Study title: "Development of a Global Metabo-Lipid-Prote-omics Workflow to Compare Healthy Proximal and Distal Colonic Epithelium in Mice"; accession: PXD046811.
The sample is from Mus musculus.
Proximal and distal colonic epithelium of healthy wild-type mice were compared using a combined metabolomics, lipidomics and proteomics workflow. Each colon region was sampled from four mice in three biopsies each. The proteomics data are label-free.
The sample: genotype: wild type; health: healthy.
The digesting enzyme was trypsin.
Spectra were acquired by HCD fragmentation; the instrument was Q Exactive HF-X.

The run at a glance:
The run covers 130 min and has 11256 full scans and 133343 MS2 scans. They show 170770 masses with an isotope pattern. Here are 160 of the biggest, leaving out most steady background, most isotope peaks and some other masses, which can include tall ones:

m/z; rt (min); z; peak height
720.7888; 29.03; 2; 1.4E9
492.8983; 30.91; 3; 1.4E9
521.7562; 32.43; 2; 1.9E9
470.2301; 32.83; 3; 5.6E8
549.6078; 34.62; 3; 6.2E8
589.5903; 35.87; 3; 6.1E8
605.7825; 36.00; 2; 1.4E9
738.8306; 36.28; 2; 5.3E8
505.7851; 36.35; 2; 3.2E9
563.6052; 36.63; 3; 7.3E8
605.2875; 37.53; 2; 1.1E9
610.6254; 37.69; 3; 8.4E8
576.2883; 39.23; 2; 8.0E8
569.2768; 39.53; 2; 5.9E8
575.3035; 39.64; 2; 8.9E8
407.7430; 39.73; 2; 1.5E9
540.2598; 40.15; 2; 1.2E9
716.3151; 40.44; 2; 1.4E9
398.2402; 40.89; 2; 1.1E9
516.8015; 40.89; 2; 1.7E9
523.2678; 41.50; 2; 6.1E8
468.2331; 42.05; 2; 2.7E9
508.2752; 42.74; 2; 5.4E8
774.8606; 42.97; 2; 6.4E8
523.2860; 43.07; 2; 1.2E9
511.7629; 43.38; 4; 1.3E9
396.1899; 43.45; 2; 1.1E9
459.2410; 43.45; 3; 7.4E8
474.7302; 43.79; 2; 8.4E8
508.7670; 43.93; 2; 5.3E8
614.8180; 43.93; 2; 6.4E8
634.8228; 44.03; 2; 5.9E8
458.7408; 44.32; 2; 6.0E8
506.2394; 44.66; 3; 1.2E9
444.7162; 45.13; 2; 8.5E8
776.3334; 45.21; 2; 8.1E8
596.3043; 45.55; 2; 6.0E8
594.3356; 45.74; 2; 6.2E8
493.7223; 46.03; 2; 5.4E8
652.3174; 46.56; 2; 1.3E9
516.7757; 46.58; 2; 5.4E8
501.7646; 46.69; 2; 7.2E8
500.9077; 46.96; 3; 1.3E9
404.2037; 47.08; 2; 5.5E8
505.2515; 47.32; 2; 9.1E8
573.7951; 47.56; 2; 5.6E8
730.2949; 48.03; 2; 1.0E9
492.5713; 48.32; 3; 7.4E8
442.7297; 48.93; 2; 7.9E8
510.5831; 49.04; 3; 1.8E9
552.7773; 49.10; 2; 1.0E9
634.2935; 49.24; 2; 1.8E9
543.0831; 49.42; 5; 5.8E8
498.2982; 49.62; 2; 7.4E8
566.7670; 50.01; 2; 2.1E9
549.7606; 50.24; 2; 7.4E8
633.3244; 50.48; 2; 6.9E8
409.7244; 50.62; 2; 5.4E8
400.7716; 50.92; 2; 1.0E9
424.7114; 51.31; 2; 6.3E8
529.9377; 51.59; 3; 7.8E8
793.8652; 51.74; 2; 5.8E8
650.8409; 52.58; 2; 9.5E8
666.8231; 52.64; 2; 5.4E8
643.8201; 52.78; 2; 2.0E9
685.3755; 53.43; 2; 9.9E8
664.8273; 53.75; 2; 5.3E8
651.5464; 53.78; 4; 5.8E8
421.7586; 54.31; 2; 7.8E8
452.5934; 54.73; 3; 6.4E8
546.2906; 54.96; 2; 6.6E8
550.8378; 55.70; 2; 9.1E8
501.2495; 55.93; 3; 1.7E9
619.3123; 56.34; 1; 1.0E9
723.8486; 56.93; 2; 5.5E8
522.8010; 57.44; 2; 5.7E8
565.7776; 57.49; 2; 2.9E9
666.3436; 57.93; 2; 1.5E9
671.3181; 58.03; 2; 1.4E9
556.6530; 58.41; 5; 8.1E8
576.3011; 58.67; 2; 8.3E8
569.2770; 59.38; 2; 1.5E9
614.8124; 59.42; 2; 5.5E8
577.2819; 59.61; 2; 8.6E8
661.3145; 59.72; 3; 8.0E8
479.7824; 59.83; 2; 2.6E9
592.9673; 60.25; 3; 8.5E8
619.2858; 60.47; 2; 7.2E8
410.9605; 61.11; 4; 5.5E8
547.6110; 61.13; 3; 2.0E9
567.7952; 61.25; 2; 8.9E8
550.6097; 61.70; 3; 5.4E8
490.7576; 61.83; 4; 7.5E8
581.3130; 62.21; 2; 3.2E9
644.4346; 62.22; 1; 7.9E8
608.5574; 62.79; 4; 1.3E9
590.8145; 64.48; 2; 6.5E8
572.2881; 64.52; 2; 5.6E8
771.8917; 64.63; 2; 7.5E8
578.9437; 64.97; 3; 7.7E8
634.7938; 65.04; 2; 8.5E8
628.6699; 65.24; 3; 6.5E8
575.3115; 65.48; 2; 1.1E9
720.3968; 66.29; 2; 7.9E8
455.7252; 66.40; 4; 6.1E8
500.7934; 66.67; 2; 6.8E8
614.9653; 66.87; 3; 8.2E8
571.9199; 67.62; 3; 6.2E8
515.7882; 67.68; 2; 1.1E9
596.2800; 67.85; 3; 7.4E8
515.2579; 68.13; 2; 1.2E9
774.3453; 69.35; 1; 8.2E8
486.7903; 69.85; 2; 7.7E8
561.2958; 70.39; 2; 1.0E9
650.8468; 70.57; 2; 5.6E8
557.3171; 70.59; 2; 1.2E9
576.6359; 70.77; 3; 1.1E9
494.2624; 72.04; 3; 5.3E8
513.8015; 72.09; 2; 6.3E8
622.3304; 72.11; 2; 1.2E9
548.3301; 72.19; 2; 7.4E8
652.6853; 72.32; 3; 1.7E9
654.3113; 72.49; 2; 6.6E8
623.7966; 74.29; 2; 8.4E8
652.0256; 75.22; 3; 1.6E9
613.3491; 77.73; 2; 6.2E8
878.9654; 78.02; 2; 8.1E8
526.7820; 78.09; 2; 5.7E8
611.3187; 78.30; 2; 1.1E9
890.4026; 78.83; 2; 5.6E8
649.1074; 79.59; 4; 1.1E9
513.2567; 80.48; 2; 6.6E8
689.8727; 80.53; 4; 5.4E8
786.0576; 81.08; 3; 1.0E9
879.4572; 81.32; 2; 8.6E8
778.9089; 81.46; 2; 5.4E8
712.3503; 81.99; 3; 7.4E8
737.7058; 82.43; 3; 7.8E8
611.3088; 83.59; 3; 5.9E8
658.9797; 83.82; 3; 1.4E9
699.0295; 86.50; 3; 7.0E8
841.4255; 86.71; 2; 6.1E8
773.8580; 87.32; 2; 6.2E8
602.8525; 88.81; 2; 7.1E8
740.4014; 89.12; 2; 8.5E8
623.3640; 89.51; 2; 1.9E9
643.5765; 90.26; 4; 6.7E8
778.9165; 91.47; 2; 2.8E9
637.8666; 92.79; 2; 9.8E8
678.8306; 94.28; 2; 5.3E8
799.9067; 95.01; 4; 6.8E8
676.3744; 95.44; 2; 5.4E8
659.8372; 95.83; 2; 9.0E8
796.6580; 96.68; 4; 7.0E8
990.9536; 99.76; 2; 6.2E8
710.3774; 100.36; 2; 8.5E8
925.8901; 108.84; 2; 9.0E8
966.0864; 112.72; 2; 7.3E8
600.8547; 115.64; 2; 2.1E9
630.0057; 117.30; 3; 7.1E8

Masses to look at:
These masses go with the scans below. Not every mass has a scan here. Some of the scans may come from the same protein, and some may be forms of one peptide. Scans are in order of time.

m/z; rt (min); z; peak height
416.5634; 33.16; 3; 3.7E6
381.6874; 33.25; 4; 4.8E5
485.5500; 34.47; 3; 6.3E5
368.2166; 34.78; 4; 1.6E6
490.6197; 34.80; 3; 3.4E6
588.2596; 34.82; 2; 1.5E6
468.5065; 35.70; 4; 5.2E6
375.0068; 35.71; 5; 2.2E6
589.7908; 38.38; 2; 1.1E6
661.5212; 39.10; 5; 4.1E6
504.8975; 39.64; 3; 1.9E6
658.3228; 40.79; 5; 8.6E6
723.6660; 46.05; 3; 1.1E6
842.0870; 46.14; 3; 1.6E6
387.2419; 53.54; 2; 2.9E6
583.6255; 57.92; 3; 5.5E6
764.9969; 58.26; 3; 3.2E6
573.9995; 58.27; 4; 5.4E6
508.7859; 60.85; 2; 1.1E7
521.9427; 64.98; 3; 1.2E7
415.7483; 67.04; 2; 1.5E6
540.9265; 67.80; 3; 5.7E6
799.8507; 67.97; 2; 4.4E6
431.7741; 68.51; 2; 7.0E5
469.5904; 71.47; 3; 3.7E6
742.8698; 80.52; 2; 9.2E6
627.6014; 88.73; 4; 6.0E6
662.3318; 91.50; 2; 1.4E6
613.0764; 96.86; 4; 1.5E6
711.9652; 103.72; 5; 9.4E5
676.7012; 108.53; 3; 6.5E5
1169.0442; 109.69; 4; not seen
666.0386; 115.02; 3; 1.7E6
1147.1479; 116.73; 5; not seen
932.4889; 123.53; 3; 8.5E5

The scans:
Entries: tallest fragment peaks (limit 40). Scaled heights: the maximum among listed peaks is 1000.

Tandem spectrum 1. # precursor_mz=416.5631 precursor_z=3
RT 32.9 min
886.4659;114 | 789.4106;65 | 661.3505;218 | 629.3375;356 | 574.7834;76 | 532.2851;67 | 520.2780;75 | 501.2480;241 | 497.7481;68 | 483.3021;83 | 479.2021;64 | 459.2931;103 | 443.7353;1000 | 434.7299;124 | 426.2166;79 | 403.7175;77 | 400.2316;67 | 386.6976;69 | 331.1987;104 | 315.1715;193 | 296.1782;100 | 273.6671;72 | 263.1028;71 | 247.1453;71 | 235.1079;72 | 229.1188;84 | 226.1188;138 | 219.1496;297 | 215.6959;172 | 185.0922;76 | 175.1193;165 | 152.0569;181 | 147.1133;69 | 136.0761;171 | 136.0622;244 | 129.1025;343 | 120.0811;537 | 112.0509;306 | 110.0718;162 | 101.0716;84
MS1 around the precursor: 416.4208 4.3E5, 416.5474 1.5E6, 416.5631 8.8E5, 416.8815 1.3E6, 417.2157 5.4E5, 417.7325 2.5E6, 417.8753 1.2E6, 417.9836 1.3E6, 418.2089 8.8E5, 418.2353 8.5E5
ID: YKDLVPDNRK
Confidence: 90%
What each peak is:
129.1025,y1-H2O
136.0761,imm(Y)
147.1133,y1
315.1715,y5(2+)
400.2316,y3-NH3
520.2780,b4
532.2851,y4
629.3375,y5
Looks chimeric with: VFDPQSDKPSK [z=3] - b2 247.1453, y3 331.1987, y4 459.2931, y6 661.3505, y7 789.4106, y8 886.4659

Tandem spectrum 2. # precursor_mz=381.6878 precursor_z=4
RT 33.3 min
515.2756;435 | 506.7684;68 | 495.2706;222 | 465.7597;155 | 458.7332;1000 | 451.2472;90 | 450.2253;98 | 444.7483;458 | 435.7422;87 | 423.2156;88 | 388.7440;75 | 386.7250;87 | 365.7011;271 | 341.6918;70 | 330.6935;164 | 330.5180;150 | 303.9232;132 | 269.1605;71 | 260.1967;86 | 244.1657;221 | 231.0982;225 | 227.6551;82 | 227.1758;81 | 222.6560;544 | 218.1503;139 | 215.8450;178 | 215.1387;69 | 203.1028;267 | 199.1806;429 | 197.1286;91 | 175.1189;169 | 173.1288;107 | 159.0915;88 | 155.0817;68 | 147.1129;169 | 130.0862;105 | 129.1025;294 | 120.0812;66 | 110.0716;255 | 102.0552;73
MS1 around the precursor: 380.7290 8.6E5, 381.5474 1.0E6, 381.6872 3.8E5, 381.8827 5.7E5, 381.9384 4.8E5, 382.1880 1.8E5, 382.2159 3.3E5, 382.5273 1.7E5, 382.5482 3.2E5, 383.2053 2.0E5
ID: SLHQVEISHC[Carbamidomethyl]DAK
Confidence: 60%
Could also be: another sequence or form (40%)
What each peak is:
102.0552,imm(E)
110.0716,imm(H)
129.1025,y1-H2O
130.0862,y1-NH3
147.1129,y1
173.1288,a2
218.1503,y2

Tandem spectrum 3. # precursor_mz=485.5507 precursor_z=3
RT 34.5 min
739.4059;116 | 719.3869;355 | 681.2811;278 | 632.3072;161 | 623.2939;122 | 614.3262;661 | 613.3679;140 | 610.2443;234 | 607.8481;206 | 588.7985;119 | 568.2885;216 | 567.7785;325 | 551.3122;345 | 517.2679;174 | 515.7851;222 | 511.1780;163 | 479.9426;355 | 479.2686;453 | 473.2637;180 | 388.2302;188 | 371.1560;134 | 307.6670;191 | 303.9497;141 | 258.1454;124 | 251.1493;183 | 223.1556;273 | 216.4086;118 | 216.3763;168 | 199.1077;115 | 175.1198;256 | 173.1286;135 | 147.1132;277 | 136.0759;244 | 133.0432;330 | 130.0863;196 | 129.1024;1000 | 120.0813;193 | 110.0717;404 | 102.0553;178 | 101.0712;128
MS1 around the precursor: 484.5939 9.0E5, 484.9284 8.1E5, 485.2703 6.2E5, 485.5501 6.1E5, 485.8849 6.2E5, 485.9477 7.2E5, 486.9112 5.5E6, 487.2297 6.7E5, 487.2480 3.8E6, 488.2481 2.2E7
ID: HDEEVAC[Carbamidomethyl]PEGGVR
Confidence: 99%
What each peak is:
102.0553,imm(E)
110.0717,imm(H)
133.0432,imm(C(cam))
175.1198,y1
307.6670,y6(2+)
388.2302,y4
511.1780,b4
517.2679,y5
610.2443,b5
614.3262,y6
681.2811,b6

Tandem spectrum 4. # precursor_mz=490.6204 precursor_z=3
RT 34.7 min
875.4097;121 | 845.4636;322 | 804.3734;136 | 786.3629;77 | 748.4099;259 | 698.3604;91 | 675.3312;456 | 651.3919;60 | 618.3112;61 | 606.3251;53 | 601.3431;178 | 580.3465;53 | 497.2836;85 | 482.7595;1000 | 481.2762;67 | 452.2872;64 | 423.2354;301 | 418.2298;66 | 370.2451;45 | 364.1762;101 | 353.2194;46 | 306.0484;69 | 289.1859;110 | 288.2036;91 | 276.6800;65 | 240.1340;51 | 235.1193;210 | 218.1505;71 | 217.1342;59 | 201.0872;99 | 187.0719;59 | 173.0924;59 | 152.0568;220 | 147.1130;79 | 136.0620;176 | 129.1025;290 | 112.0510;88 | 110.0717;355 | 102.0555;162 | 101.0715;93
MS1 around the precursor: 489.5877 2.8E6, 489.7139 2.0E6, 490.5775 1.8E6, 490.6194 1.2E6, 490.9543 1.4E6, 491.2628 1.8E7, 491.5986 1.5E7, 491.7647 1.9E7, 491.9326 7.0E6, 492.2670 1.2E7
ID: LKQLAAEQGKDIR
Confidence: 90%
What each peak is:
101.0715,imm(Q)
102.0555,imm(E)
288.2036,y2
353.2194,b3-NH3
370.2451,b3
423.2354,y7(2+)
606.3251,y11-NH3(2+)
845.4636,y7
Looks chimeric with: QKIVQAEGEAEAAK [z=3] - y1 147.1130, y2 218.1505, y3 289.1859, y4 418.2298, y6 618.3112, y7 675.3312, y8 804.3734, y9 875.4097

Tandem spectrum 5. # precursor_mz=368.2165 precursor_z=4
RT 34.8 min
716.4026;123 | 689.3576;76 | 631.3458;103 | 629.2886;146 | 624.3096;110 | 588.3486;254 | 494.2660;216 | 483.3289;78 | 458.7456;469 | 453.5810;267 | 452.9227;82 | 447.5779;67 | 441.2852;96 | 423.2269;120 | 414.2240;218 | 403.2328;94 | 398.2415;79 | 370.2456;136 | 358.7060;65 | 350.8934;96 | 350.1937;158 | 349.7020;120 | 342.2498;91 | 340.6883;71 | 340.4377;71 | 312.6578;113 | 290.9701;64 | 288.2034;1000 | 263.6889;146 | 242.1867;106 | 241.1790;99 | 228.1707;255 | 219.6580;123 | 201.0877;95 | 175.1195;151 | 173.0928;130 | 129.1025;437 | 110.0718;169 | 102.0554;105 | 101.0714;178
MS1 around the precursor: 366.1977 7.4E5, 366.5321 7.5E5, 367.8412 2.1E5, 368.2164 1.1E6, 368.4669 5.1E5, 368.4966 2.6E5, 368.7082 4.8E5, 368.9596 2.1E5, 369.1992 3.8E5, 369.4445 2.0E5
The same neutral mass as scan 4, in a different charge state and at about the same time. Recurring here: scan 4's b3, y2 and y7(2+).
ID: LKQLAAEQGKDIR
Confidence: 99%
What each peak is:
101.0714,imm(Q)
102.0554,imm(E)
173.0928,internal AE-CO
175.1195,y1
201.0877,internal AE
242.1867,b2
288.2034,y2
342.2498,a3
349.7020,y6-H2O(2+)
350.1937,y6-NH3(2+)
358.7060,y6(2+)
370.2456,b3
403.2328,y3
414.2240,y7-H2O(2+)
423.2269,y7(2+)
441.2852,internal KQLA
452.9227,y12(3+)
458.7456,y8(2+)
483.3289,b4
494.2660,y9(2+)
588.3486,y5
716.4026,y6

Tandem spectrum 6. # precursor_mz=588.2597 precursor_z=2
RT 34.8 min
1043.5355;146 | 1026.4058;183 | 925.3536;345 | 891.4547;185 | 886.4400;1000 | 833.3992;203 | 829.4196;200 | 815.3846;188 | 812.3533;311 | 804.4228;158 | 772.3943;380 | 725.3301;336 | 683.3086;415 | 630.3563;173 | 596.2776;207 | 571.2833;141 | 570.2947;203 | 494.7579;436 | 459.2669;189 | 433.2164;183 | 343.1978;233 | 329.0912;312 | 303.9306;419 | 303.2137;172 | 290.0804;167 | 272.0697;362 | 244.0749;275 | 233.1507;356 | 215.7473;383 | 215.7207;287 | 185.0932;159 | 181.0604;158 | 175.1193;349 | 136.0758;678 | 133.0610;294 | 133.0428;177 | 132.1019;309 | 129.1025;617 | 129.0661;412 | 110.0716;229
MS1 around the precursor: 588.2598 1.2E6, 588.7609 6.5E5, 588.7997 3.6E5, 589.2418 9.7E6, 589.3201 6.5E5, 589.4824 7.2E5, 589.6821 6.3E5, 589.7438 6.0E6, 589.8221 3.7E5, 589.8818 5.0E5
ID: EC[Carbamidomethyl]GGPNRGDTL
Confidence: 99%
What each peak is:
132.1019,y1
133.0428,imm(C(cam))
233.1507,y2
272.0697,b2-H2O
290.0804,b2
329.0912,b3-H2O
772.3943,y7
829.4196,y8
886.4400,y9
925.3536,b9-H2O
1026.4058,b10-H2O

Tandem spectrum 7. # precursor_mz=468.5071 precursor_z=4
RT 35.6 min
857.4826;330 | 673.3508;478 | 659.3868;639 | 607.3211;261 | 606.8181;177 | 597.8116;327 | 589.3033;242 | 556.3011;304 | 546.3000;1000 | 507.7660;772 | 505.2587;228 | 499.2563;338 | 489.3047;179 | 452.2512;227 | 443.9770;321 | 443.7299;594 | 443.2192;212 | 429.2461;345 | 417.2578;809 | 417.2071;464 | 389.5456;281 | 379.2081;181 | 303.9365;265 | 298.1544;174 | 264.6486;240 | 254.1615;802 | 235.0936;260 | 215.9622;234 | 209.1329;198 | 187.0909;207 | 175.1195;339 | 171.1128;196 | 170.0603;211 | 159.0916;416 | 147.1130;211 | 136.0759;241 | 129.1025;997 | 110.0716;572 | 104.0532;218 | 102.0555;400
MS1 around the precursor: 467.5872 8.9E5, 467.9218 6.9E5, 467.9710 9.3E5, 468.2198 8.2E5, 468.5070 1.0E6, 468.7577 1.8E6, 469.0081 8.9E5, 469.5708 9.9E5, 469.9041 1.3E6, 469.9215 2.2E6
ID: WKHHPSIQPTLEGGKR
Confidence: 99%
What each peak is:
102.0555,imm(E)
110.0716,imm(H)
159.0916,imm(W)
175.1195,y1
209.1329,y4(2+)
264.6486,y5-H2O(2+)
298.1544,b2-NH3
417.2578,y4
429.2461,y8(2+)
499.2563,b8-NH3(2+)
507.7660,b8(2+)
546.3000,y5
556.3011,b9(2+)
589.3033,b4
597.8116,b10-H2O(2+)
606.8181,b10(2+)
607.3211,b10(2+) M+1
659.3868,y6
857.4826,y8

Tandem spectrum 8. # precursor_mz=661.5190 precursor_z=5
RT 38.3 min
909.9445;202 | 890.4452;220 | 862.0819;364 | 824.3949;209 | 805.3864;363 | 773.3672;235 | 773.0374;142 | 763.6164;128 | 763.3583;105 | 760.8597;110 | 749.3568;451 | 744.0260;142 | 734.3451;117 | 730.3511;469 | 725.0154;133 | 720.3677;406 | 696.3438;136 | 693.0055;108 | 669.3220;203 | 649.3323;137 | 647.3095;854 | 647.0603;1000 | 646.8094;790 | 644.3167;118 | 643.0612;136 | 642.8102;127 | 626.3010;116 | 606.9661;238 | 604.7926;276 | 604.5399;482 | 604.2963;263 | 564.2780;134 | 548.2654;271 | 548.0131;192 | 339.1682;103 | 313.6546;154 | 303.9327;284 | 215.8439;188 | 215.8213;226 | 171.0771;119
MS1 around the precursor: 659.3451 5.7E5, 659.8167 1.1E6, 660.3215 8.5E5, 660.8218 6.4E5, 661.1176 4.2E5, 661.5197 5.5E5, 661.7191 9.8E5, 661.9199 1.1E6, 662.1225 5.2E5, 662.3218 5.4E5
ID: VGPP[Oxidation]GPAGAP[Oxidation]GP[Oxidation]AGPAGEP[Oxidation]GKEGP[Oxidation]PGLRGDP[Oxidation]GSHGR
Confidence: 15%
Could also be: VGP[Oxidation]PGPAGAP[Oxidation]GP[Oxidation]AGPAGEP[Oxidation]GKEGPP[Oxidation]GLRGDP[Oxidation]GSHGR (15%); another sequence or form (70%)
These differ only in where the modification sits.
What each peak is, taking the likeliest candidate:
313.6546,y6(2+)
339.1682,internal P[Oxidation]GPA
606.9661,y18(3+)
626.3010,y6
649.3323,b8
696.3438,y14(2+)
720.3677,b9
725.0154,y22(3+)
744.0260,y23(3+)
760.8597,y15(2+)
805.3864,y25(3+)
824.3949,y26(3+)
862.0819,y27(3+)
890.4452,b11
909.9445,y18(2+)

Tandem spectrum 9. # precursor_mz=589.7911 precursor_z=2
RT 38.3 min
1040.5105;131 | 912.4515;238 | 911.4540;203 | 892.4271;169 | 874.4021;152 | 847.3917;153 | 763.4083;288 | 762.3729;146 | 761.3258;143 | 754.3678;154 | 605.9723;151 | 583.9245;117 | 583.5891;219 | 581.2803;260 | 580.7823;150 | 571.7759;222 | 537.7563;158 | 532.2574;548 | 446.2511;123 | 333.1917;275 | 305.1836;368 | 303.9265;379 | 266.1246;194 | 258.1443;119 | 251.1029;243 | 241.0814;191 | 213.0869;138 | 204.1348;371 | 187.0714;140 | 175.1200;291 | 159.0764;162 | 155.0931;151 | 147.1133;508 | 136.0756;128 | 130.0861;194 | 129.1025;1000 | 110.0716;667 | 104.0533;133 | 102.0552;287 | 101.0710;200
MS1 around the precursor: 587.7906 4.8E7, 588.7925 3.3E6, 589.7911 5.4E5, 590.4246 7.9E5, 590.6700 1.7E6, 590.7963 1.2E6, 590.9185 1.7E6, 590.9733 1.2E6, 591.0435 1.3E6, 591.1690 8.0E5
ID: DGDKDVMITGK
Confidence: 99%
What each peak is:
104.0533,imm(M)
129.1025,y1-H2O
130.0861,y1-NH3
147.1133,y1
204.1348,y2
305.1836,y3
446.2511,y8(2+)
580.7823,p-H2O(2+)
581.2803,p-NH3(2+)
761.3258,b7
763.4083,y7
874.4021,b8

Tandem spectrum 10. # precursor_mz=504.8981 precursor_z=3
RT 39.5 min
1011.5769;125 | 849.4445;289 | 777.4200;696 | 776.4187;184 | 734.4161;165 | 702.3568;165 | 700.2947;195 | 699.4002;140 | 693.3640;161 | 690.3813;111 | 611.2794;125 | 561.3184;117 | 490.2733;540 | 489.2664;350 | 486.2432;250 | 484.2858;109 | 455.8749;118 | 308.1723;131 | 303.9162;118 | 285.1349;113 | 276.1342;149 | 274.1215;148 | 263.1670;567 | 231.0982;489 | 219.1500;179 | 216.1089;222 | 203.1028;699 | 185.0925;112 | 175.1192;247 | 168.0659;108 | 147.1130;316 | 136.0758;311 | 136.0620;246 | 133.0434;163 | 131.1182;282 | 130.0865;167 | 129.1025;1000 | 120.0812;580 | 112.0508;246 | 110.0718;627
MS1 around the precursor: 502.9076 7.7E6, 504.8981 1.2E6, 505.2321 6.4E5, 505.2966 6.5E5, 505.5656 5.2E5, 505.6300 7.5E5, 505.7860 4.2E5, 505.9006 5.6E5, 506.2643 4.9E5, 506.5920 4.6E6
ID: LC[Carbamidomethyl]ETC[Carbamidomethyl]PMHSLHK
Confidence: 90%
What each peak is:
110.0718,imm(H)
129.1025,y1-H2O
130.0865,y1-NH3
133.0434,imm(C(cam))
147.1130,y1
274.1215,b2
484.2858,y4
611.2794,y10-H2O(2+)
700.2947,y11(2+)
849.4445,y7

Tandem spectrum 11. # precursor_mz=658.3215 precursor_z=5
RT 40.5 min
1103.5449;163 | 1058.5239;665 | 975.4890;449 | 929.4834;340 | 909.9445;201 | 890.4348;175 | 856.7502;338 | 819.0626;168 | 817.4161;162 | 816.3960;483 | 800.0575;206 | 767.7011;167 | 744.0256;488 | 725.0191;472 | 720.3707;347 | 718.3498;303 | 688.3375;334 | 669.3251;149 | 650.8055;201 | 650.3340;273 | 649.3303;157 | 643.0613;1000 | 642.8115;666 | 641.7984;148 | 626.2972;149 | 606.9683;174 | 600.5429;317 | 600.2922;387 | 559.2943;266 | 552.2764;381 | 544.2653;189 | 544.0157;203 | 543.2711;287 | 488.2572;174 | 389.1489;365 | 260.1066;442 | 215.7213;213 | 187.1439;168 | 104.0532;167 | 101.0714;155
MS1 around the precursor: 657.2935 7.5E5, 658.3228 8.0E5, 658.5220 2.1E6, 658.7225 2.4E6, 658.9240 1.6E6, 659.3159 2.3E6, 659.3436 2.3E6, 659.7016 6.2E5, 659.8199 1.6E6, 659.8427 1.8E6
ID: VGPP[Oxidation]GPAGAP[Oxidation]GPAGPAGEP[Oxidation]GKEGP[Oxidation]PGLRGDP[Oxidation]GSHGR
Confidence: 15%
Could also be: VGP[Oxidation]PGPAGAP[Oxidation]GPAGPAGEP[Oxidation]GKEGPP[Oxidation]GLRGDP[Oxidation]GSHGR (15%); another sequence or form (70%)
These differ only in where the modification sits.
What each peak is, taking the likeliest candidate:
606.9683,y18(3+)
626.2972,y6
649.3303,b8
720.3707,b9
725.0191,y22(3+)
744.0256,y23(3+)
767.7011,y24(3+)
800.0575,y25(3+)
816.3960,y16-NH3(2+)
819.0626,y26(3+)
856.7502,y27(3+)
890.4348,b11
909.9445,y18(2+)
1058.5239,b13

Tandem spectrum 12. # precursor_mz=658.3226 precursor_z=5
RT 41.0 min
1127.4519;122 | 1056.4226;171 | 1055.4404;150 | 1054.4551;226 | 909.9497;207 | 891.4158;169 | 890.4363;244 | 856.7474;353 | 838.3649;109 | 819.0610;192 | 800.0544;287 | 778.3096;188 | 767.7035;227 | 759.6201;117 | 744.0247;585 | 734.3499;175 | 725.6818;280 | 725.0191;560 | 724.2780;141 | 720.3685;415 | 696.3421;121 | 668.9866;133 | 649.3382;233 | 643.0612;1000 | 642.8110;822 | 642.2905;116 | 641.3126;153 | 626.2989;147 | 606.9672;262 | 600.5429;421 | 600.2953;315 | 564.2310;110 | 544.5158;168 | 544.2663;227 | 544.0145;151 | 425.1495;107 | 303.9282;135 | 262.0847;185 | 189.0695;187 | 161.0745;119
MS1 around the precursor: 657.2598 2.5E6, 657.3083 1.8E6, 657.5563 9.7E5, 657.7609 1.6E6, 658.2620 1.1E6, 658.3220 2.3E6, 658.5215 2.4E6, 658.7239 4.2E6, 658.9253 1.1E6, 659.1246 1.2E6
ID: VGPP[Oxidation]GPAGAP[Oxidation]GPAGPAGEP[Oxidation]GKEGPP[Oxidation]GLRGDP[Oxidation]GSHGR
Confidence: 35%
Could also be: another sequence or form (65%)
What each peak is:
606.9672,y18(3+)
626.2989,y6
668.9866,y20(3+)
696.3421,y14(2+)
720.3685,b9
725.0191,y22(3+)
744.0247,y23(3+)
767.7035,y24(3+)
800.0544,y25(3+)
819.0610,y26(3+)
856.7474,y27(3+)
890.4363,b11
909.9497,y18(2+)

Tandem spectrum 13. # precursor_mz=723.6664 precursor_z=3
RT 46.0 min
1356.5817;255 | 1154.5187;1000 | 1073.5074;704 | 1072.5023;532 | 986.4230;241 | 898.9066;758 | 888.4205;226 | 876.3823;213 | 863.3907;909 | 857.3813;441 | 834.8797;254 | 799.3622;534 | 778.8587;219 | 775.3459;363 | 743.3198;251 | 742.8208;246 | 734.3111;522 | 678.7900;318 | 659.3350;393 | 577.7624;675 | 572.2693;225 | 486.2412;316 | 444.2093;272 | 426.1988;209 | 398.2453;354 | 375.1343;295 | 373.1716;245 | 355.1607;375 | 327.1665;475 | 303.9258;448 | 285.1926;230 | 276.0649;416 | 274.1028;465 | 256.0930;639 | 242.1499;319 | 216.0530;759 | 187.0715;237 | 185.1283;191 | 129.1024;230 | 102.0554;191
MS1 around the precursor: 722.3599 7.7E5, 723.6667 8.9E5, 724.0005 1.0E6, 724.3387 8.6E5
ID: ADSVAGAIQSDPAEGSQESHGR
Confidence: 99%
What each peak is:
102.0554,imm(E)
185.1283,internal AI
187.0715,b2
242.1499,internal IQ
256.0930,b3-H2O
274.1028,b3
355.1607,b4-H2O
373.1716,b4
426.1988,b5-H2O
444.2093,b5
572.2693,b7
577.7624,y11(2+)
678.7900,y13(2+)
734.3111,y14-NH3(2+)
742.8208,y14(2+)
743.3198,y14(2+) M+1
799.3622,y15(2+)
834.8797,y16(2+)
857.3813,y8
863.3907,y17(2+)
898.9066,y18(2+)
986.4230,y9
1154.5187,y11
1356.5817,y13

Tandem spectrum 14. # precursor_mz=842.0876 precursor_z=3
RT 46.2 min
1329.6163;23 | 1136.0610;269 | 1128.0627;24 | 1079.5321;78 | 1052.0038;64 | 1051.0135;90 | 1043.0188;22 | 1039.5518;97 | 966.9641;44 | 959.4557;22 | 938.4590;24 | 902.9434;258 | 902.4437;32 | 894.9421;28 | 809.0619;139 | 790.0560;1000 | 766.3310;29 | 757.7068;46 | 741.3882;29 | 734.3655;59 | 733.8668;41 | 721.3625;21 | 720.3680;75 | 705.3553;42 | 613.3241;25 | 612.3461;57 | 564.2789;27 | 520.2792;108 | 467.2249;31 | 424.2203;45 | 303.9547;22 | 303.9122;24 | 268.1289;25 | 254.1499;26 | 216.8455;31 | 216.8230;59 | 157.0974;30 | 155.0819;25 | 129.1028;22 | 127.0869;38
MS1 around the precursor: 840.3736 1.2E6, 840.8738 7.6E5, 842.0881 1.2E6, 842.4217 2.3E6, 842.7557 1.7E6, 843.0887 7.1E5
ID: VGPP[Oxidation]GPAGAP[Oxidation]GPAGP[Oxidation]AGEP[Oxidation]GKEGPP[Oxidation]GLR
Confidence: 35%
Could also be: another sequence or form (65%)
What each peak is:
127.0869,internal GP-CO
129.1028,a2
155.0819,internal GP
157.0974,b2
254.1499,b3
268.1289,internal GPP[Oxidation]
424.2203,b5
467.2249,internal P[Oxidation]GPAGA
520.2792,y10(2+)
612.3461,y6
705.3553,y14(2+)
720.3680,b9
733.8668,y15(2+)
734.3655,y15(2+) M+1
741.3882,y7
757.7068,y25(3+)
790.0560,y26(3+)
809.0619,y27(3+)
902.9434,y19(2+)
938.4590,y20(2+)
966.9641,y21(2+)
1039.5518,y10
1051.0135,y23(2+)
1079.5321,y24(2+)
1136.0610,y25(2+)

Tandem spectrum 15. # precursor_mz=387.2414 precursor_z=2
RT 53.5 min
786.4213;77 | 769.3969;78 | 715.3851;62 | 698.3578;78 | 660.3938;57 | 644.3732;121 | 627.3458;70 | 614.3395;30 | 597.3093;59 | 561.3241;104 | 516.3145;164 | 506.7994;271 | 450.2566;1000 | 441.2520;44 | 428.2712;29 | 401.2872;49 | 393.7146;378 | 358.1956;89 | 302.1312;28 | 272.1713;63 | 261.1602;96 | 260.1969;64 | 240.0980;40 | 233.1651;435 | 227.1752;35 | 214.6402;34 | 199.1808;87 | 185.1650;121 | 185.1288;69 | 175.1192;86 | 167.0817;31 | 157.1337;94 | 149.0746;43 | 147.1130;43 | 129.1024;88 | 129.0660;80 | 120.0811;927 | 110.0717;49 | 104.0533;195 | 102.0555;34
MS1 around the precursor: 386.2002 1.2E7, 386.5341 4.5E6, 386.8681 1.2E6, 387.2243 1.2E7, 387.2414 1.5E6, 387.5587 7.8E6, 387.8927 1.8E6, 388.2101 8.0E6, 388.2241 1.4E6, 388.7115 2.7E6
ID: LVDSVLK
Confidence: 90%
What each peak is:
129.1024,y1-H2O
147.1130,y1
185.1650,a2
260.1969,y2
561.3241,y5
660.3938,y6
Looks chimeric with: FLIATGERPR [z=3] - y1 175.1192, b2 261.1602, y2 272.1713, y3 428.2712, y5 614.3395, y6 715.3851, y7 786.4213

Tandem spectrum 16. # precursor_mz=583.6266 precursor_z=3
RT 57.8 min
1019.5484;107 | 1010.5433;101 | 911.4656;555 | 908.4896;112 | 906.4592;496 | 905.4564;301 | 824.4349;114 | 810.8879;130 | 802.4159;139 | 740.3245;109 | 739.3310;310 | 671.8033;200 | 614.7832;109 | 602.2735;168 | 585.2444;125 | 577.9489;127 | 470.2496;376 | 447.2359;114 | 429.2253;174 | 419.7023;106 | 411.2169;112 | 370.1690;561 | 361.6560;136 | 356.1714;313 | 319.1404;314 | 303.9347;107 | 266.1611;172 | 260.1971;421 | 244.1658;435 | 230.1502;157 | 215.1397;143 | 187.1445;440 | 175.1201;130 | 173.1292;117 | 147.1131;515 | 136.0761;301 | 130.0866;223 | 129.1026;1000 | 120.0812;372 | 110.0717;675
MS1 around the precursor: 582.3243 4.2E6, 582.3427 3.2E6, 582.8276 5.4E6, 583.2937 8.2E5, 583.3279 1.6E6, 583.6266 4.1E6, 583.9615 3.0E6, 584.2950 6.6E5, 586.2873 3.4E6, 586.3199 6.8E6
ID: KGAC[Carbamidomethyl]ANHVSTMANFLK
Confidence: 99%
What each peak is:
110.0717,imm(H)
120.0812,imm(F)
129.1026,y1-H2O
130.0866,y1-NH3
147.1131,y1
260.1971,y2
361.6560,b7-NH3(2+)
370.1690,b7(2+)
419.7023,b8(2+)
447.2359,y8-H2O(2+)
577.9489,p-NH3(3+)
585.2444,b6-NH3
602.2735,b6
614.7832,b12(2+)
671.8033,b13(2+)
739.3310,b7
810.8879,y15(2+)
824.4349,y7
911.4656,y8
1010.5433,y9

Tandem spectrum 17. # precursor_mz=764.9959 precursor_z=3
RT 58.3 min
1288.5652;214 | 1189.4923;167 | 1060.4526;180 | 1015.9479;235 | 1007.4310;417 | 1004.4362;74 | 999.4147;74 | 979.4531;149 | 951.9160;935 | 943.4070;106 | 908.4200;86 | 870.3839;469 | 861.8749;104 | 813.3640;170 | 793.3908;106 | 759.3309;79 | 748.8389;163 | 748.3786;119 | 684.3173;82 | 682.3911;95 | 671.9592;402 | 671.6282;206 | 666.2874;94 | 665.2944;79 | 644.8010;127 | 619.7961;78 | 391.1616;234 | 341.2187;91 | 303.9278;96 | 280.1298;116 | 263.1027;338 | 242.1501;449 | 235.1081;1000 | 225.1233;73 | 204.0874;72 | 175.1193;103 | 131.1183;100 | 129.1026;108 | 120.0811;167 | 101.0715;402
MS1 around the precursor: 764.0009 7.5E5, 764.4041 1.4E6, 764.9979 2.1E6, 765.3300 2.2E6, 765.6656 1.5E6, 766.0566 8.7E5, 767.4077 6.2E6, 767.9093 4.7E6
ID: DFQYNEEEMKADKEEMTR
Confidence: 99%
What each peak is:
101.0715,imm(Q)
120.0811,imm(F)
175.1193,y1
235.1081,a2
263.1027,b2
391.1616,b3
619.7961,y10(2+)
665.2944,y5
684.3173,y11(2+)
748.8389,y12(2+)
759.3309,p-NH3(3+)
793.3908,y6
813.3640,y13(2+)
861.8749,y14-NH3(2+)
870.3839,y14(2+)
908.4200,y7
943.4070,y15-NH3(2+)
951.9160,y15(2+)
979.4531,y8
1007.4310,y16-NH3(2+)
1015.9479,y16(2+)

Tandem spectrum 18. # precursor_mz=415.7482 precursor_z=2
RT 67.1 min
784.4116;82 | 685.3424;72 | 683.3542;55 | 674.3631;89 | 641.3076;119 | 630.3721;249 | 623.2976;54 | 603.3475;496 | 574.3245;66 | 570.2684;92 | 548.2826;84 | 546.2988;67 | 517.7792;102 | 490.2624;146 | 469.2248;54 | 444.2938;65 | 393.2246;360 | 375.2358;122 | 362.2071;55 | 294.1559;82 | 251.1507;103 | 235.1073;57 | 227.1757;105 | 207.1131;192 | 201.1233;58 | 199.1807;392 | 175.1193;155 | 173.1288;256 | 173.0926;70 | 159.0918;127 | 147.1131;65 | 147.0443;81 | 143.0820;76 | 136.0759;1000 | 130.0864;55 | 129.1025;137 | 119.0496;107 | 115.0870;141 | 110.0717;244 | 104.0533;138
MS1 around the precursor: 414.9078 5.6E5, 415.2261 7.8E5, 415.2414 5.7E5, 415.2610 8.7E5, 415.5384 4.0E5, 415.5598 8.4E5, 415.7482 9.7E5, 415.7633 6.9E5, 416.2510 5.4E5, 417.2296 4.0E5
ID: TVWIVGR
Confidence: 90%
What each peak is:
159.0918,imm(W)
173.1288,a2
175.1193,y1
201.1233,b2
444.2938,y4
630.3721,y5
Looks chimeric with: HGVVPLATYMR [z=3] - b3 294.1559, b4 393.2246, y3 469.2248, y4 570.2684, y5 641.3076

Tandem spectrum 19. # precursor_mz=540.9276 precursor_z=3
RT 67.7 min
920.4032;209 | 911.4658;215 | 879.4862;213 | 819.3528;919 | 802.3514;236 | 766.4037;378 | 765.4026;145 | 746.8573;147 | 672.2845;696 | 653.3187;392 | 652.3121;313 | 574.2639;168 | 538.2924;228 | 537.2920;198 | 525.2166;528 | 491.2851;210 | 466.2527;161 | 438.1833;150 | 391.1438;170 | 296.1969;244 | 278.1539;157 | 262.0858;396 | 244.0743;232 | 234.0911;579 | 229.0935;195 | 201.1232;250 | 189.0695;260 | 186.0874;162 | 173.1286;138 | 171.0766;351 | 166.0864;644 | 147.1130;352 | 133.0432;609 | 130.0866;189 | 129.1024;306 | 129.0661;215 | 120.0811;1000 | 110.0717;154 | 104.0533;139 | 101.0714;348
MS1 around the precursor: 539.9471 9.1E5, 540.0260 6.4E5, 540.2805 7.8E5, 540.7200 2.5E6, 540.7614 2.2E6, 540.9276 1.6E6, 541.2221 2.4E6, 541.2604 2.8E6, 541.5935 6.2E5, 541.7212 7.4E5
Relative to scan 16, this peptide measures about 128.10 Da lighter. Shared peaks include scan 16's y1 and y8. Moved by the same mass, divided by the ion's charge: scan 16's y15(2+) to 746.8573 (y13(2+) here).
ID: GAC[Carbamidomethyl]ANHVSTMANFLK
Confidence: 60%
Could also be: another sequence or form (40%)
What each peak is:
101.0714,a2
104.0533,imm(M)
110.0717,imm(H)
120.0811,imm(F)
129.0661,b2
129.1024,y1-H2O
130.0866,y1-NH3
133.0432,imm(C(cam))
147.1130,y1
672.2845,b13-H2O(2+)
746.8573,y13(2+)
911.4658,y8
Looks chimeric with: C[Carbamidomethyl]TFFSC[Carbamidomethyl]MK [z=2] - b2 262.0858, y2 278.1539, y3 438.1833, y4 525.2166, y6 819.3528, y7 920.4032

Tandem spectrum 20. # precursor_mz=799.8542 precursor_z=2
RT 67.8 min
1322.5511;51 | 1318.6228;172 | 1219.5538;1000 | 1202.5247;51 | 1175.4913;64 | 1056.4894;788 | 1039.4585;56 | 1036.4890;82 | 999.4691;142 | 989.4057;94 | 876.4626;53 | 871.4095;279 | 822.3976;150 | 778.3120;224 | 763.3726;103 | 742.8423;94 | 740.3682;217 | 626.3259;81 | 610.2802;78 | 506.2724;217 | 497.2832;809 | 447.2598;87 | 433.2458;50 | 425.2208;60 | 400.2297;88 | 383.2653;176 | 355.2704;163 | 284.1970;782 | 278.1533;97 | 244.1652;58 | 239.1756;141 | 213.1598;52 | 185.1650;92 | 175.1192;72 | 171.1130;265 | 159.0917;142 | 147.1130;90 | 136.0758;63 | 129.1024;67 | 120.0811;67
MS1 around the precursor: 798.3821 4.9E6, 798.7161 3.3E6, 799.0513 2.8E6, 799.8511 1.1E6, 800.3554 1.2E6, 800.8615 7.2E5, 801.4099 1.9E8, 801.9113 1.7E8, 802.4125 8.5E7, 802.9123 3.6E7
ID: SDC[Carbamidomethyl]SLC[Carbamidomethyl]LAADPAYR
Confidence: 90%
What each peak is:
136.0758,imm(Y)
175.1192,y1
506.2724,y4
763.3726,y7
876.4626,y8
1036.4890,y9

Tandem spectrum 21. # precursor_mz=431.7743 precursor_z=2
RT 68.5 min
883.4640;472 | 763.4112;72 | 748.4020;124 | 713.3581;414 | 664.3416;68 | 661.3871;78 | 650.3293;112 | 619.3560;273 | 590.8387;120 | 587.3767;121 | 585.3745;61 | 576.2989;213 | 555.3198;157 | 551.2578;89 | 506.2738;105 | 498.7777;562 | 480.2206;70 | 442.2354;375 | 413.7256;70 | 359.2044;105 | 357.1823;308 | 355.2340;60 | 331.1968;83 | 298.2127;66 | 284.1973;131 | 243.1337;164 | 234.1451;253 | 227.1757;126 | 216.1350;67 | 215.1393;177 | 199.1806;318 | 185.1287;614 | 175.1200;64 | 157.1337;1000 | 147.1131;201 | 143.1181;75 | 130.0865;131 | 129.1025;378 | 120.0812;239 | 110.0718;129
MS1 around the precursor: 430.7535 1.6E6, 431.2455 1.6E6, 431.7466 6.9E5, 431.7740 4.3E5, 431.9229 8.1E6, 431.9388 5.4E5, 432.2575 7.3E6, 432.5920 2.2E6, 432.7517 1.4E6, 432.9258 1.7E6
ID: FKLDVLK
Confidence: 90%
What each peak is:
120.0812,imm(F)
129.1025,y1-H2O
130.0865,y1-NH3
147.1131,y1
587.3767,y5
Looks chimeric with: IEIFPSR [z=2] - y1 175.1200, b2 243.1337, y3 359.2044, y4 506.2738, y5 619.3560, y6 748.4020

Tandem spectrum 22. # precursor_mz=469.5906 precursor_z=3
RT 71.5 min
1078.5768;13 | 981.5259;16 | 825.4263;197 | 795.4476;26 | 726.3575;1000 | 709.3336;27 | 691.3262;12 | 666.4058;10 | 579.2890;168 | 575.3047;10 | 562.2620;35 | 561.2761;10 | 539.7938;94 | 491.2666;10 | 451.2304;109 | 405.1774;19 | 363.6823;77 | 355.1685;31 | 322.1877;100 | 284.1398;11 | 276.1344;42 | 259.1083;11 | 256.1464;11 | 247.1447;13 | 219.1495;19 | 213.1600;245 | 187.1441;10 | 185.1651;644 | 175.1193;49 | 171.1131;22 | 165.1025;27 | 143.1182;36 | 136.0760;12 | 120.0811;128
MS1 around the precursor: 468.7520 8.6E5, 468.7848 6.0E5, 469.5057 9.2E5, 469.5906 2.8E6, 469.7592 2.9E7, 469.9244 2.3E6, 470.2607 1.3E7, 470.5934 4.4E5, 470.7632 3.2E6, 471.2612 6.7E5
ID: VASAPWEQHLLR
Confidence: 90%
What each peak is:
143.1182,a2
171.1131,b2
175.1193,y1
491.2666,y7(2+)
539.7938,y8(2+)
666.4058,y5
795.4476,y6
981.5259,y7
1078.5768,y8
Looks chimeric with: IVFQEFR [z=2] - b2 213.1600, y2 322.1877, y3 451.2304, y4 579.2890, y5 726.3575, y6 825.4263

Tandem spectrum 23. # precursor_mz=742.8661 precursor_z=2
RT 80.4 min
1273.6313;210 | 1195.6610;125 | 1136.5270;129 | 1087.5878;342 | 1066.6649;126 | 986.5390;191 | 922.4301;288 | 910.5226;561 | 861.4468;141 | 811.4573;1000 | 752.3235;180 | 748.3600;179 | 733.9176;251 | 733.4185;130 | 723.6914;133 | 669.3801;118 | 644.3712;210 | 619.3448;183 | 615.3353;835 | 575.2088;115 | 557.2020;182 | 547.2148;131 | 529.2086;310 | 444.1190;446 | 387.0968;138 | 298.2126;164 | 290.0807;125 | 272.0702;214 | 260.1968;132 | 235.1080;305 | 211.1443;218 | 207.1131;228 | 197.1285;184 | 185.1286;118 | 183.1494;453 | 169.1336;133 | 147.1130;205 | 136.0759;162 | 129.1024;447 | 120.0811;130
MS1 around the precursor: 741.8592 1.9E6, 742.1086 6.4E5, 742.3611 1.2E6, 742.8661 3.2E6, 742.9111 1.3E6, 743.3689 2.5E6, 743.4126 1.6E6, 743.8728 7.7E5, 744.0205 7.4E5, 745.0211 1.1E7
ID: EC[Carbamidomethyl]DGIVPVPLEEK
Confidence: 90%
What each peak is:
129.1024,y1-H2O
147.1130,y1
272.0702,b2-H2O
290.0807,b2
387.0968,b3-H2O
444.1190,b4-H2O
547.2148,a5
557.2020,b5-H2O
575.2088,b5
615.3353,y5
811.4573,y7
910.5226,y8
1195.6610,y11

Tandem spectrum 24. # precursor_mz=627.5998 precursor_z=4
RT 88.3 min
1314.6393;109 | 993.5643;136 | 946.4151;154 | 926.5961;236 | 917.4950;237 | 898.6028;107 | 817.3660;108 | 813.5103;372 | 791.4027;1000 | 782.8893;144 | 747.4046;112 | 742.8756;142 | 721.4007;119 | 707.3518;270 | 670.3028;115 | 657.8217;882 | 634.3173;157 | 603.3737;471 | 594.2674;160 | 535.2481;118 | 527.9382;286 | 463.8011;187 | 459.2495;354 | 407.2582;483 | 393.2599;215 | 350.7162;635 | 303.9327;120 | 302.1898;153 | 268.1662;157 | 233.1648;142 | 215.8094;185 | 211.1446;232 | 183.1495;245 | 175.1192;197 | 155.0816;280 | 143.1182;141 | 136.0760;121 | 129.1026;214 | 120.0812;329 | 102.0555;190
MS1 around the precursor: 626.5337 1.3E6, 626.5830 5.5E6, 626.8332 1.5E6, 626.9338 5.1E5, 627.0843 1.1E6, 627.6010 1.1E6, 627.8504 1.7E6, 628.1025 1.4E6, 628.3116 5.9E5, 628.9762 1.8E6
ID: HRIPVPILPGLPMNNHGNYIVR
Confidence: 90%
What each peak is:
136.0760,imm(Y)
155.0816,internal PG
175.1192,y1
183.1495,internal IP-CO
211.1446,internal IP
268.1662,internal LPG
302.1898,b5(2+)
350.7162,b6(2+)
463.8011,b8(2+)
527.9382,y14(3+)
603.3737,b5
657.8217,y11(2+)
721.4007,y6
742.8756,y13(2+)
782.8893,y14-NH3(2+)
791.4027,y14(2+)
813.5103,b7
898.6028,a8
926.5961,b8
1314.6393,y11

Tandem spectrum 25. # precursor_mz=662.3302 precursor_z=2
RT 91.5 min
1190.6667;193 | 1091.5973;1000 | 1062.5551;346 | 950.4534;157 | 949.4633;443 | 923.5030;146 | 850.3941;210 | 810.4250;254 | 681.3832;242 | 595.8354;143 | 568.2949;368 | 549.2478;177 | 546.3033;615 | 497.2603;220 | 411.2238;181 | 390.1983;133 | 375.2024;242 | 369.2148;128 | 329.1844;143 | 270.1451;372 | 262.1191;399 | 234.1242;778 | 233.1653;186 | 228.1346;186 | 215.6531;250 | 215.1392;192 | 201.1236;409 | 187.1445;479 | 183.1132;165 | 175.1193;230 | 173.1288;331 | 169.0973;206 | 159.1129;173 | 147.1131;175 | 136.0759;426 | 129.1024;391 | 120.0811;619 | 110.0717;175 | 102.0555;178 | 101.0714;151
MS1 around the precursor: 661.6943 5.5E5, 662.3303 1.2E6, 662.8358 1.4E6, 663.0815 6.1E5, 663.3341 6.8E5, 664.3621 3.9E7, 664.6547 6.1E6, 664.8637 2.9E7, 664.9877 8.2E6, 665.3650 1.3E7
ID: NFIVW[Dioxidation]LEDQK
Confidence: 85%
Could also be: another sequence or form (15%)
What each peak is:
101.0714,imm(Q)
102.0555,imm(E)
120.0811,imm(F)
129.1024,y1-H2O
147.1131,y1
234.1242,a2
262.1191,b2
375.2024,b3
390.1983,y3
850.3941,y6
949.4633,y7
1062.5551,y8

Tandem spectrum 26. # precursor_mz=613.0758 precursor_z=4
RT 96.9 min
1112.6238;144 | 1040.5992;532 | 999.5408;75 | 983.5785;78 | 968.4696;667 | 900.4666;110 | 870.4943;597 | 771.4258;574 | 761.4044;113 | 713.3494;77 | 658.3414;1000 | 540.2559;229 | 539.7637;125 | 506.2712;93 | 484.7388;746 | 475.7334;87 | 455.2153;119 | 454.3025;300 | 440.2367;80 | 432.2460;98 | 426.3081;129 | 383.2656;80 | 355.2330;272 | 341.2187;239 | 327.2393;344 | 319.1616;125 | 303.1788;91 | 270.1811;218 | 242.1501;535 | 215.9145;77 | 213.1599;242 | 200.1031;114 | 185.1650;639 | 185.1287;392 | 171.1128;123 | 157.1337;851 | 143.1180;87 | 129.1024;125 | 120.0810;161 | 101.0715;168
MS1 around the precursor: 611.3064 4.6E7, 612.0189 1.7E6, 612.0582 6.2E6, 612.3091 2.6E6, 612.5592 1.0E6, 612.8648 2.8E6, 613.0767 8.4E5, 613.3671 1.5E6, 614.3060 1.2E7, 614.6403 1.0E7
ID: LVDSVLKDLEVAAQPGTSWHGAR
Confidence: 90%
What each peak is:
101.0715,imm(Q)
185.1650,a2
213.1599,b2
242.1501,internal VAA
303.1788,y3
440.2367,y4
475.7334,y9-H2O(2+)
484.7388,y9(2+)
539.7637,y10-H2O(2+)
540.2559,y10-NH3(2+)
713.3494,y6
870.4943,b8
968.4696,y9
983.5785,b9
1112.6238,b10

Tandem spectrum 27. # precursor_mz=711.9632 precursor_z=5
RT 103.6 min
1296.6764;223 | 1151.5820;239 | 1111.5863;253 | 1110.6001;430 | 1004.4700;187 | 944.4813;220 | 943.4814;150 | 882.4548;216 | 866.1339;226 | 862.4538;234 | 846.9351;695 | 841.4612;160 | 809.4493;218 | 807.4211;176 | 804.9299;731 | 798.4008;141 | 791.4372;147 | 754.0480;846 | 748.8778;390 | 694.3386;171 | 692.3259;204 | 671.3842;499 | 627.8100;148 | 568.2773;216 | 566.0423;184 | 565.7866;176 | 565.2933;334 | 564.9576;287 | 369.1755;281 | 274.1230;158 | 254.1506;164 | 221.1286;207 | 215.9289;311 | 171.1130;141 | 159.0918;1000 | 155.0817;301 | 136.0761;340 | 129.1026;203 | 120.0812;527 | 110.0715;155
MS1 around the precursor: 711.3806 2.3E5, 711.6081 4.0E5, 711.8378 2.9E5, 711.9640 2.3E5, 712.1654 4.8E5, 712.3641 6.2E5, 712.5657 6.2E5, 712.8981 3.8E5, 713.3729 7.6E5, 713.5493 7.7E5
ID: AALLTHTTPGFWPGVDQAPVLEYFHLTSHGHR
Confidence: 90%
What each peak is:
110.0715,imm(H)
120.0812,imm(F)
136.0761,imm(Y)
155.0817,internal PG
159.0918,imm(W)
254.1506,internal PGV
369.1755,internal PGVD
564.9576,y14(3+)
565.2933,y14(3+) M+1
627.8100,y10(2+)
692.3259,y11(2+)
694.3386,y6
748.8778,y12(2+)
754.0480,y20(3+)
791.4372,b8-H2O
798.4008,y13(2+)
807.4211,y7
809.4493,b8
846.9351,y14(2+)
882.4548,y15(2+)
944.4813,y8
1110.6001,b11
1296.6764,b12

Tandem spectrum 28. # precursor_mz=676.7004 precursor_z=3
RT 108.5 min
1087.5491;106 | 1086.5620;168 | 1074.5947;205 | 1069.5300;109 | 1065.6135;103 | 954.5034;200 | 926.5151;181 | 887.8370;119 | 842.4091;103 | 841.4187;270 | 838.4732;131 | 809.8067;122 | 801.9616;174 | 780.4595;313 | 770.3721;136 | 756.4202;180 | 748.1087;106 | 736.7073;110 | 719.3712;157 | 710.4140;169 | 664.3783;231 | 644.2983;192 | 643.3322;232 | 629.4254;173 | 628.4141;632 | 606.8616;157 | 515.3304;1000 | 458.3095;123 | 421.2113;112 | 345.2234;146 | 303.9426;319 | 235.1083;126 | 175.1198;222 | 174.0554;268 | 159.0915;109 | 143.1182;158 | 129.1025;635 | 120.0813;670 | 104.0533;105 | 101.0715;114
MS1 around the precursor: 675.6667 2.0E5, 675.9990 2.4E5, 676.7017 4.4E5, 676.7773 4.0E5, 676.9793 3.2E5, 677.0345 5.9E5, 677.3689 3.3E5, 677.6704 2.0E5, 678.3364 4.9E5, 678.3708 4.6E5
ID: IQDRQEAIDW[Dioxidation]LLGLAVR
Confidence: 90%
What each peak is:
101.0715,imm(Q)
159.0915,imm(W)
175.1198,y1
345.2234,y3
421.2113,b7(2+)
458.3095,y4
515.3304,y5
628.4141,y6
644.2983,b10(2+)
770.3721,b6
841.4187,b7
954.5034,b8
1069.5300,b9
1074.5947,y9

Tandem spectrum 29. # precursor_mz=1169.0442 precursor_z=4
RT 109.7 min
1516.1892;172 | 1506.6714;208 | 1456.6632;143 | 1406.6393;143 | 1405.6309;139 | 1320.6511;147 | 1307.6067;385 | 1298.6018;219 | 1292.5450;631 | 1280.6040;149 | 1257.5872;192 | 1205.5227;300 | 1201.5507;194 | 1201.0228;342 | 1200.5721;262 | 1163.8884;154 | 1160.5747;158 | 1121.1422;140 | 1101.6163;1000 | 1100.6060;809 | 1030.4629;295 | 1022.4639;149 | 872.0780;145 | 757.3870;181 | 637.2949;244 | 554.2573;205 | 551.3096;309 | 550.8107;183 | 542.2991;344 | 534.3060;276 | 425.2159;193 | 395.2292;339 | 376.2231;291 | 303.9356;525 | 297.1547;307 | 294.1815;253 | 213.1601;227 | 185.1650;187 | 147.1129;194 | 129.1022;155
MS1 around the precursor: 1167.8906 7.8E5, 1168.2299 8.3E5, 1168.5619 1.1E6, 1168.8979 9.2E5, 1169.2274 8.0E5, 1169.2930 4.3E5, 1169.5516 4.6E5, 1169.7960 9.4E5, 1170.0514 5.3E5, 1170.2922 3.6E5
ID: GLATFC[Carbamidomethyl]LDKEALKDEYDDLSDLTPAQQETLSDW[Dioxidation]DSQFTFK
Confidence: 40%
Could also be: another sequence or form (60%)
What each peak is:
129.1022,y1-H2O
147.1129,y1
294.1815,y2
297.1547,internal PAQ
395.2292,y3
425.2159,internal PAQQ
542.2991,y4
554.2573,internal PAQQE
757.3870,y6
872.0780,b23(3+)
1030.4629,y17(2+)
1205.5227,y9
1292.5450,y10
1298.6018,b23-H2O(2+)
1307.6067,b23(2+)
1405.6309,y11
1406.6393,y11 M+1
1506.6714,y12

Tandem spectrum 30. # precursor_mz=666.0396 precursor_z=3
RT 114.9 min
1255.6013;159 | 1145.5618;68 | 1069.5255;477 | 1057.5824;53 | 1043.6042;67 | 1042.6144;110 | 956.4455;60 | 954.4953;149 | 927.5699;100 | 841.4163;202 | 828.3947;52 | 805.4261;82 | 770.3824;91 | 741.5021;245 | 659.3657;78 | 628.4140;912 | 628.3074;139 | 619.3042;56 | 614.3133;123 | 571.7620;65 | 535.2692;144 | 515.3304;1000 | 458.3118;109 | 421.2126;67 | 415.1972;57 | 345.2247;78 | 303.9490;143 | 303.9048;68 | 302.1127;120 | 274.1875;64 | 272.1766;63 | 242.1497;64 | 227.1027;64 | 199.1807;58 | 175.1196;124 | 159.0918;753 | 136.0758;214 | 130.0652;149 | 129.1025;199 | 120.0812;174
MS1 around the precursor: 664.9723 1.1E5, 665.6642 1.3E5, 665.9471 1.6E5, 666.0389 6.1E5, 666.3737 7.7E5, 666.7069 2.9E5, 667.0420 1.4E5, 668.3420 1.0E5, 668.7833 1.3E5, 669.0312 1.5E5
Relative to scan 28, the neutral mass is about 31.98 Da lighter. Shared peaks include that scan's b7(2+), b8, b9, y1, y3, y4, y5 and y6. Shifted by that mass, divided by the ion's charge: that scan's b10(2+) to 628.3074, y9 to 1042.6144.
ID: IQDRQEAIDWLLGLAVR
Confidence: 99%
What each peak is:
159.0918,imm(W)
175.1196,y1
242.1497,b2
274.1875,y2
302.1127,internal DW
345.2247,y3
415.1972,internal IDW
421.2126,b7(2+)
458.3118,y4
515.3304,y5
535.2692,b9(2+)
619.3042,b10-H2O(2+)
628.3074,b10(2+)
628.4140,y6
741.5021,y7
770.3824,b6
841.4163,b7
927.5699,y8
954.4953,b8
1042.6144,y9
1069.5255,b9
1255.6013,b10

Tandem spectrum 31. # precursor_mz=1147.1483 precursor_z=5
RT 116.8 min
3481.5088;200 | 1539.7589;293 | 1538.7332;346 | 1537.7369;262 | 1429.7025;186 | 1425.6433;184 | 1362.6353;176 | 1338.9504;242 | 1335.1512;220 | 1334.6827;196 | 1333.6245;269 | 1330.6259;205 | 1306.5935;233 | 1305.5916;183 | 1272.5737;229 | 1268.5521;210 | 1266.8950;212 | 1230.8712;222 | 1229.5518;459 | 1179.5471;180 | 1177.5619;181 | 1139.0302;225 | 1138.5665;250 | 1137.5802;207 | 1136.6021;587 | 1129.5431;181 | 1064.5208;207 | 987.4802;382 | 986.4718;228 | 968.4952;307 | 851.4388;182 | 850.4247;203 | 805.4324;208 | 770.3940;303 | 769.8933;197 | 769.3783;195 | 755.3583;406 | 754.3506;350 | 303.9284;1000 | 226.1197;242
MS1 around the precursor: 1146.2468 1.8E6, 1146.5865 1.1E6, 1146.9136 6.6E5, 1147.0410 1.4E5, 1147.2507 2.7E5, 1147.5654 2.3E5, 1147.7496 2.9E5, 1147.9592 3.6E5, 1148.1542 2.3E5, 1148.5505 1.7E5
ID: no reliable match

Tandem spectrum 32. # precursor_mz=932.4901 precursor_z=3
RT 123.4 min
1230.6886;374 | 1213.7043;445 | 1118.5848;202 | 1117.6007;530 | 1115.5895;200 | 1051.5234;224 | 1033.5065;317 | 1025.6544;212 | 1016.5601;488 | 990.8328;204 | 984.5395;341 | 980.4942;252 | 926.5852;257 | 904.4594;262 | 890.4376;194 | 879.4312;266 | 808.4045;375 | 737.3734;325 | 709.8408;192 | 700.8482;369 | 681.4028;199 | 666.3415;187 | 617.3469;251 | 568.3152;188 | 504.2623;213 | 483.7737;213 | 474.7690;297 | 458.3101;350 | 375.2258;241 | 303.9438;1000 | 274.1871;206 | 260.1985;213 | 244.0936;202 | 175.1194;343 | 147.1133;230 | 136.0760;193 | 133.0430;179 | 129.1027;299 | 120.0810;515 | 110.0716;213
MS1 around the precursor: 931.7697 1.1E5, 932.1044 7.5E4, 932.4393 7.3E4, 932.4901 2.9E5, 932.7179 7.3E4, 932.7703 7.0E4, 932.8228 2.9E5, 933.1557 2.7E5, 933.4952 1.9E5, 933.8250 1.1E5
ID: RGPTGVITTTMTDSFLTSQALLEDLK
Confidence: 99%
What each peak is:
120.0810,imm(F)
129.1027,y1-H2O
147.1133,y1
260.1985,y2
375.2258,y3
483.7737,b10-H2O(2+)
504.2623,y4
568.3152,b6
617.3469,y5
666.3415,b13(2+)
681.4028,b7
700.8482,b14-H2O(2+)
709.8408,b14(2+)
890.4376,b17(2+)
984.5395,b10
1016.5601,y9
1033.5065,b20(2+)
1115.5895,b11
1117.6007,y10
1230.6886,y11

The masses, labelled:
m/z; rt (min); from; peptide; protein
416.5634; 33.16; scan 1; YKDLVPDNRK; RTRAF
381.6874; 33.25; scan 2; SLHQVEISHC[Carbamidomethyl]DAK (uncertain); Nisch, if the peptide is right
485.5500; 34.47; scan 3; HDEEVAC[Carbamidomethyl]PEGGVR; Loxl2
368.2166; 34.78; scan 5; LKQLAAEQGKDIR; Etfdh
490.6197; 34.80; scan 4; LKQLAAEQGKDIR; Etfdh
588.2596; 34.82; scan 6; EC[Carbamidomethyl]GGPNRGDTL; Col6a4
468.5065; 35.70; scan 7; WKHHPSIQPTLEGGKR; Etfdh
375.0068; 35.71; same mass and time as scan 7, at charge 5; WKHHPSIQPTLEGGKR; Etfdh
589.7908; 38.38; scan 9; DGDKDVMITGK; Plxnb2
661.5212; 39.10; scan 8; VGPP[Oxidation]GPAGAP[Oxidation]GP[Oxidation]AGPAGEP[Oxidation]GKEGP[Oxidation]PGLRGDP[Oxidation]GSHGR (only a guess); Col5a2, if the peptide is right
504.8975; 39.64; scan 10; LC[Carbamidomethyl]ETC[Carbamidomethyl]PMHSLHK; Tbc1d4
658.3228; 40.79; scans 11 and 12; VGPP[Oxidation]GPAGAP[Oxidation]GPAGPAGEP[Oxidation]GKEGPP[Oxidation]GLRGDP[Oxidation]GSHGR (only a guess); Col5a2, if the peptide is right
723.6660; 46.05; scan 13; ADSVAGAIQSDPAEGSQESHGR; Ptprn2
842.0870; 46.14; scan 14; VGPP[Oxidation]GPAGAP[Oxidation]GPAGP[Oxidation]AGEP[Oxidation]GKEGPP[Oxidation]GLR (only a guess); Col5a2, if the peptide is right
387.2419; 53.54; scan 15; LVDSVLK; Col6a4
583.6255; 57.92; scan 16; KGAC[Carbamidomethyl]ANHVSTMANFLK; Dbnl
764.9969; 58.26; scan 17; DFQYNEEEMKADKEEMTR; Atp6v1c1
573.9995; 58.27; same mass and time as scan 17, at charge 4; DFQYNEEEMKADKEEMTR; Atp6v1c1
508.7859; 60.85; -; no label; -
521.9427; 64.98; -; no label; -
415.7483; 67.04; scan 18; TVWIVGR; Fdxr
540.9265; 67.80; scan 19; GAC[Carbamidomethyl]ANHVSTMANFLK (uncertain); Dbnl, if the peptide is right
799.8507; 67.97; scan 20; SDC[Carbamidomethyl]SLC[Carbamidomethyl]LAADPAYR; Plxnb2
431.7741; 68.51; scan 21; FKLDVLK; Tbc1d4
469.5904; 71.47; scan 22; VASAPWEQHLLR; Col6a4
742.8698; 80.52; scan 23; EC[Carbamidomethyl]DGIVPVPLEEK; Mrps6
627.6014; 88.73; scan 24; HRIPVPILPGLPMNNHGNYIVR; Etfdh
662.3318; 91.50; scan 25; NFIVW[Dioxidation]LEDQK; RTRAF
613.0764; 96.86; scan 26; LVDSVLKDLEVAAQPGTSWHGAR; Col6a4
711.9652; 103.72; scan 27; AALLTHTTPGFWPGVDQAPVLEYFHLTSHGHR; Col6a4
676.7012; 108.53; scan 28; IQDRQEAIDW[Dioxidation]LLGLAVR; RTRAF
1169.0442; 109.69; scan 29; GLATFC[Carbamidomethyl]LDKEALKDEYDDLSDLTPAQQETLSDW[Dioxidation]DSQFTFK (only a guess); Pgrmc1, if the peptide is right
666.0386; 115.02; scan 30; IQDRQEAIDWLLGLAVR; RTRAF
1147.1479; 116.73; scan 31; no label; -
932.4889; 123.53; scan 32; RGPTGVITTTMTDSFLTSQALLEDLK; Fdxr

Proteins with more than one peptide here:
- Scans 1, 25, 28 and 30: 3 peptides of RNA transcription, translation and transport factor protein (RTRAF, Q9CQE8). These scans cover residues 27-36, 73-89 and 99-108 of its 244 residues.
- Scans 4, 5, 7 and 24: 3 peptides of Electron transfer flavoprotein-ubiquinone oxidoreductase, mitochondrial (Etfdh, Q921G7). These scans cover residues 86-98, 153-174 and 342-357 of its 616 residues.
- Scans 6, 15, 22, 26 and 27: 5 peptides of Collagen alpha-4(VI) chain (Col6a4, A2AX52). These scans cover residues 2004-2058, 2153-2164 and 2202-2212 of its 2309 residues.
- Scans 9 and 20: 2 peptides of Plexin-B2 (Plxnb2, B2RXS4). These scans cover residues 767-780 and 1295-1305 of its 1842 residues.
- Scans 10 and 21: 2 peptides of TBC1 domain family member 4 (Tbc1d4, Q8BYJ6). These scans cover residues 459-470 and 561-567 of its 1307 residues.
- Scans 18 and 32: 2 peptides of NADPH:adrenodoxin oxidoreductase, mitochondrial (Fdxr, Q61578). These scans cover residues 225-231 and 404-429 of its 494 residues.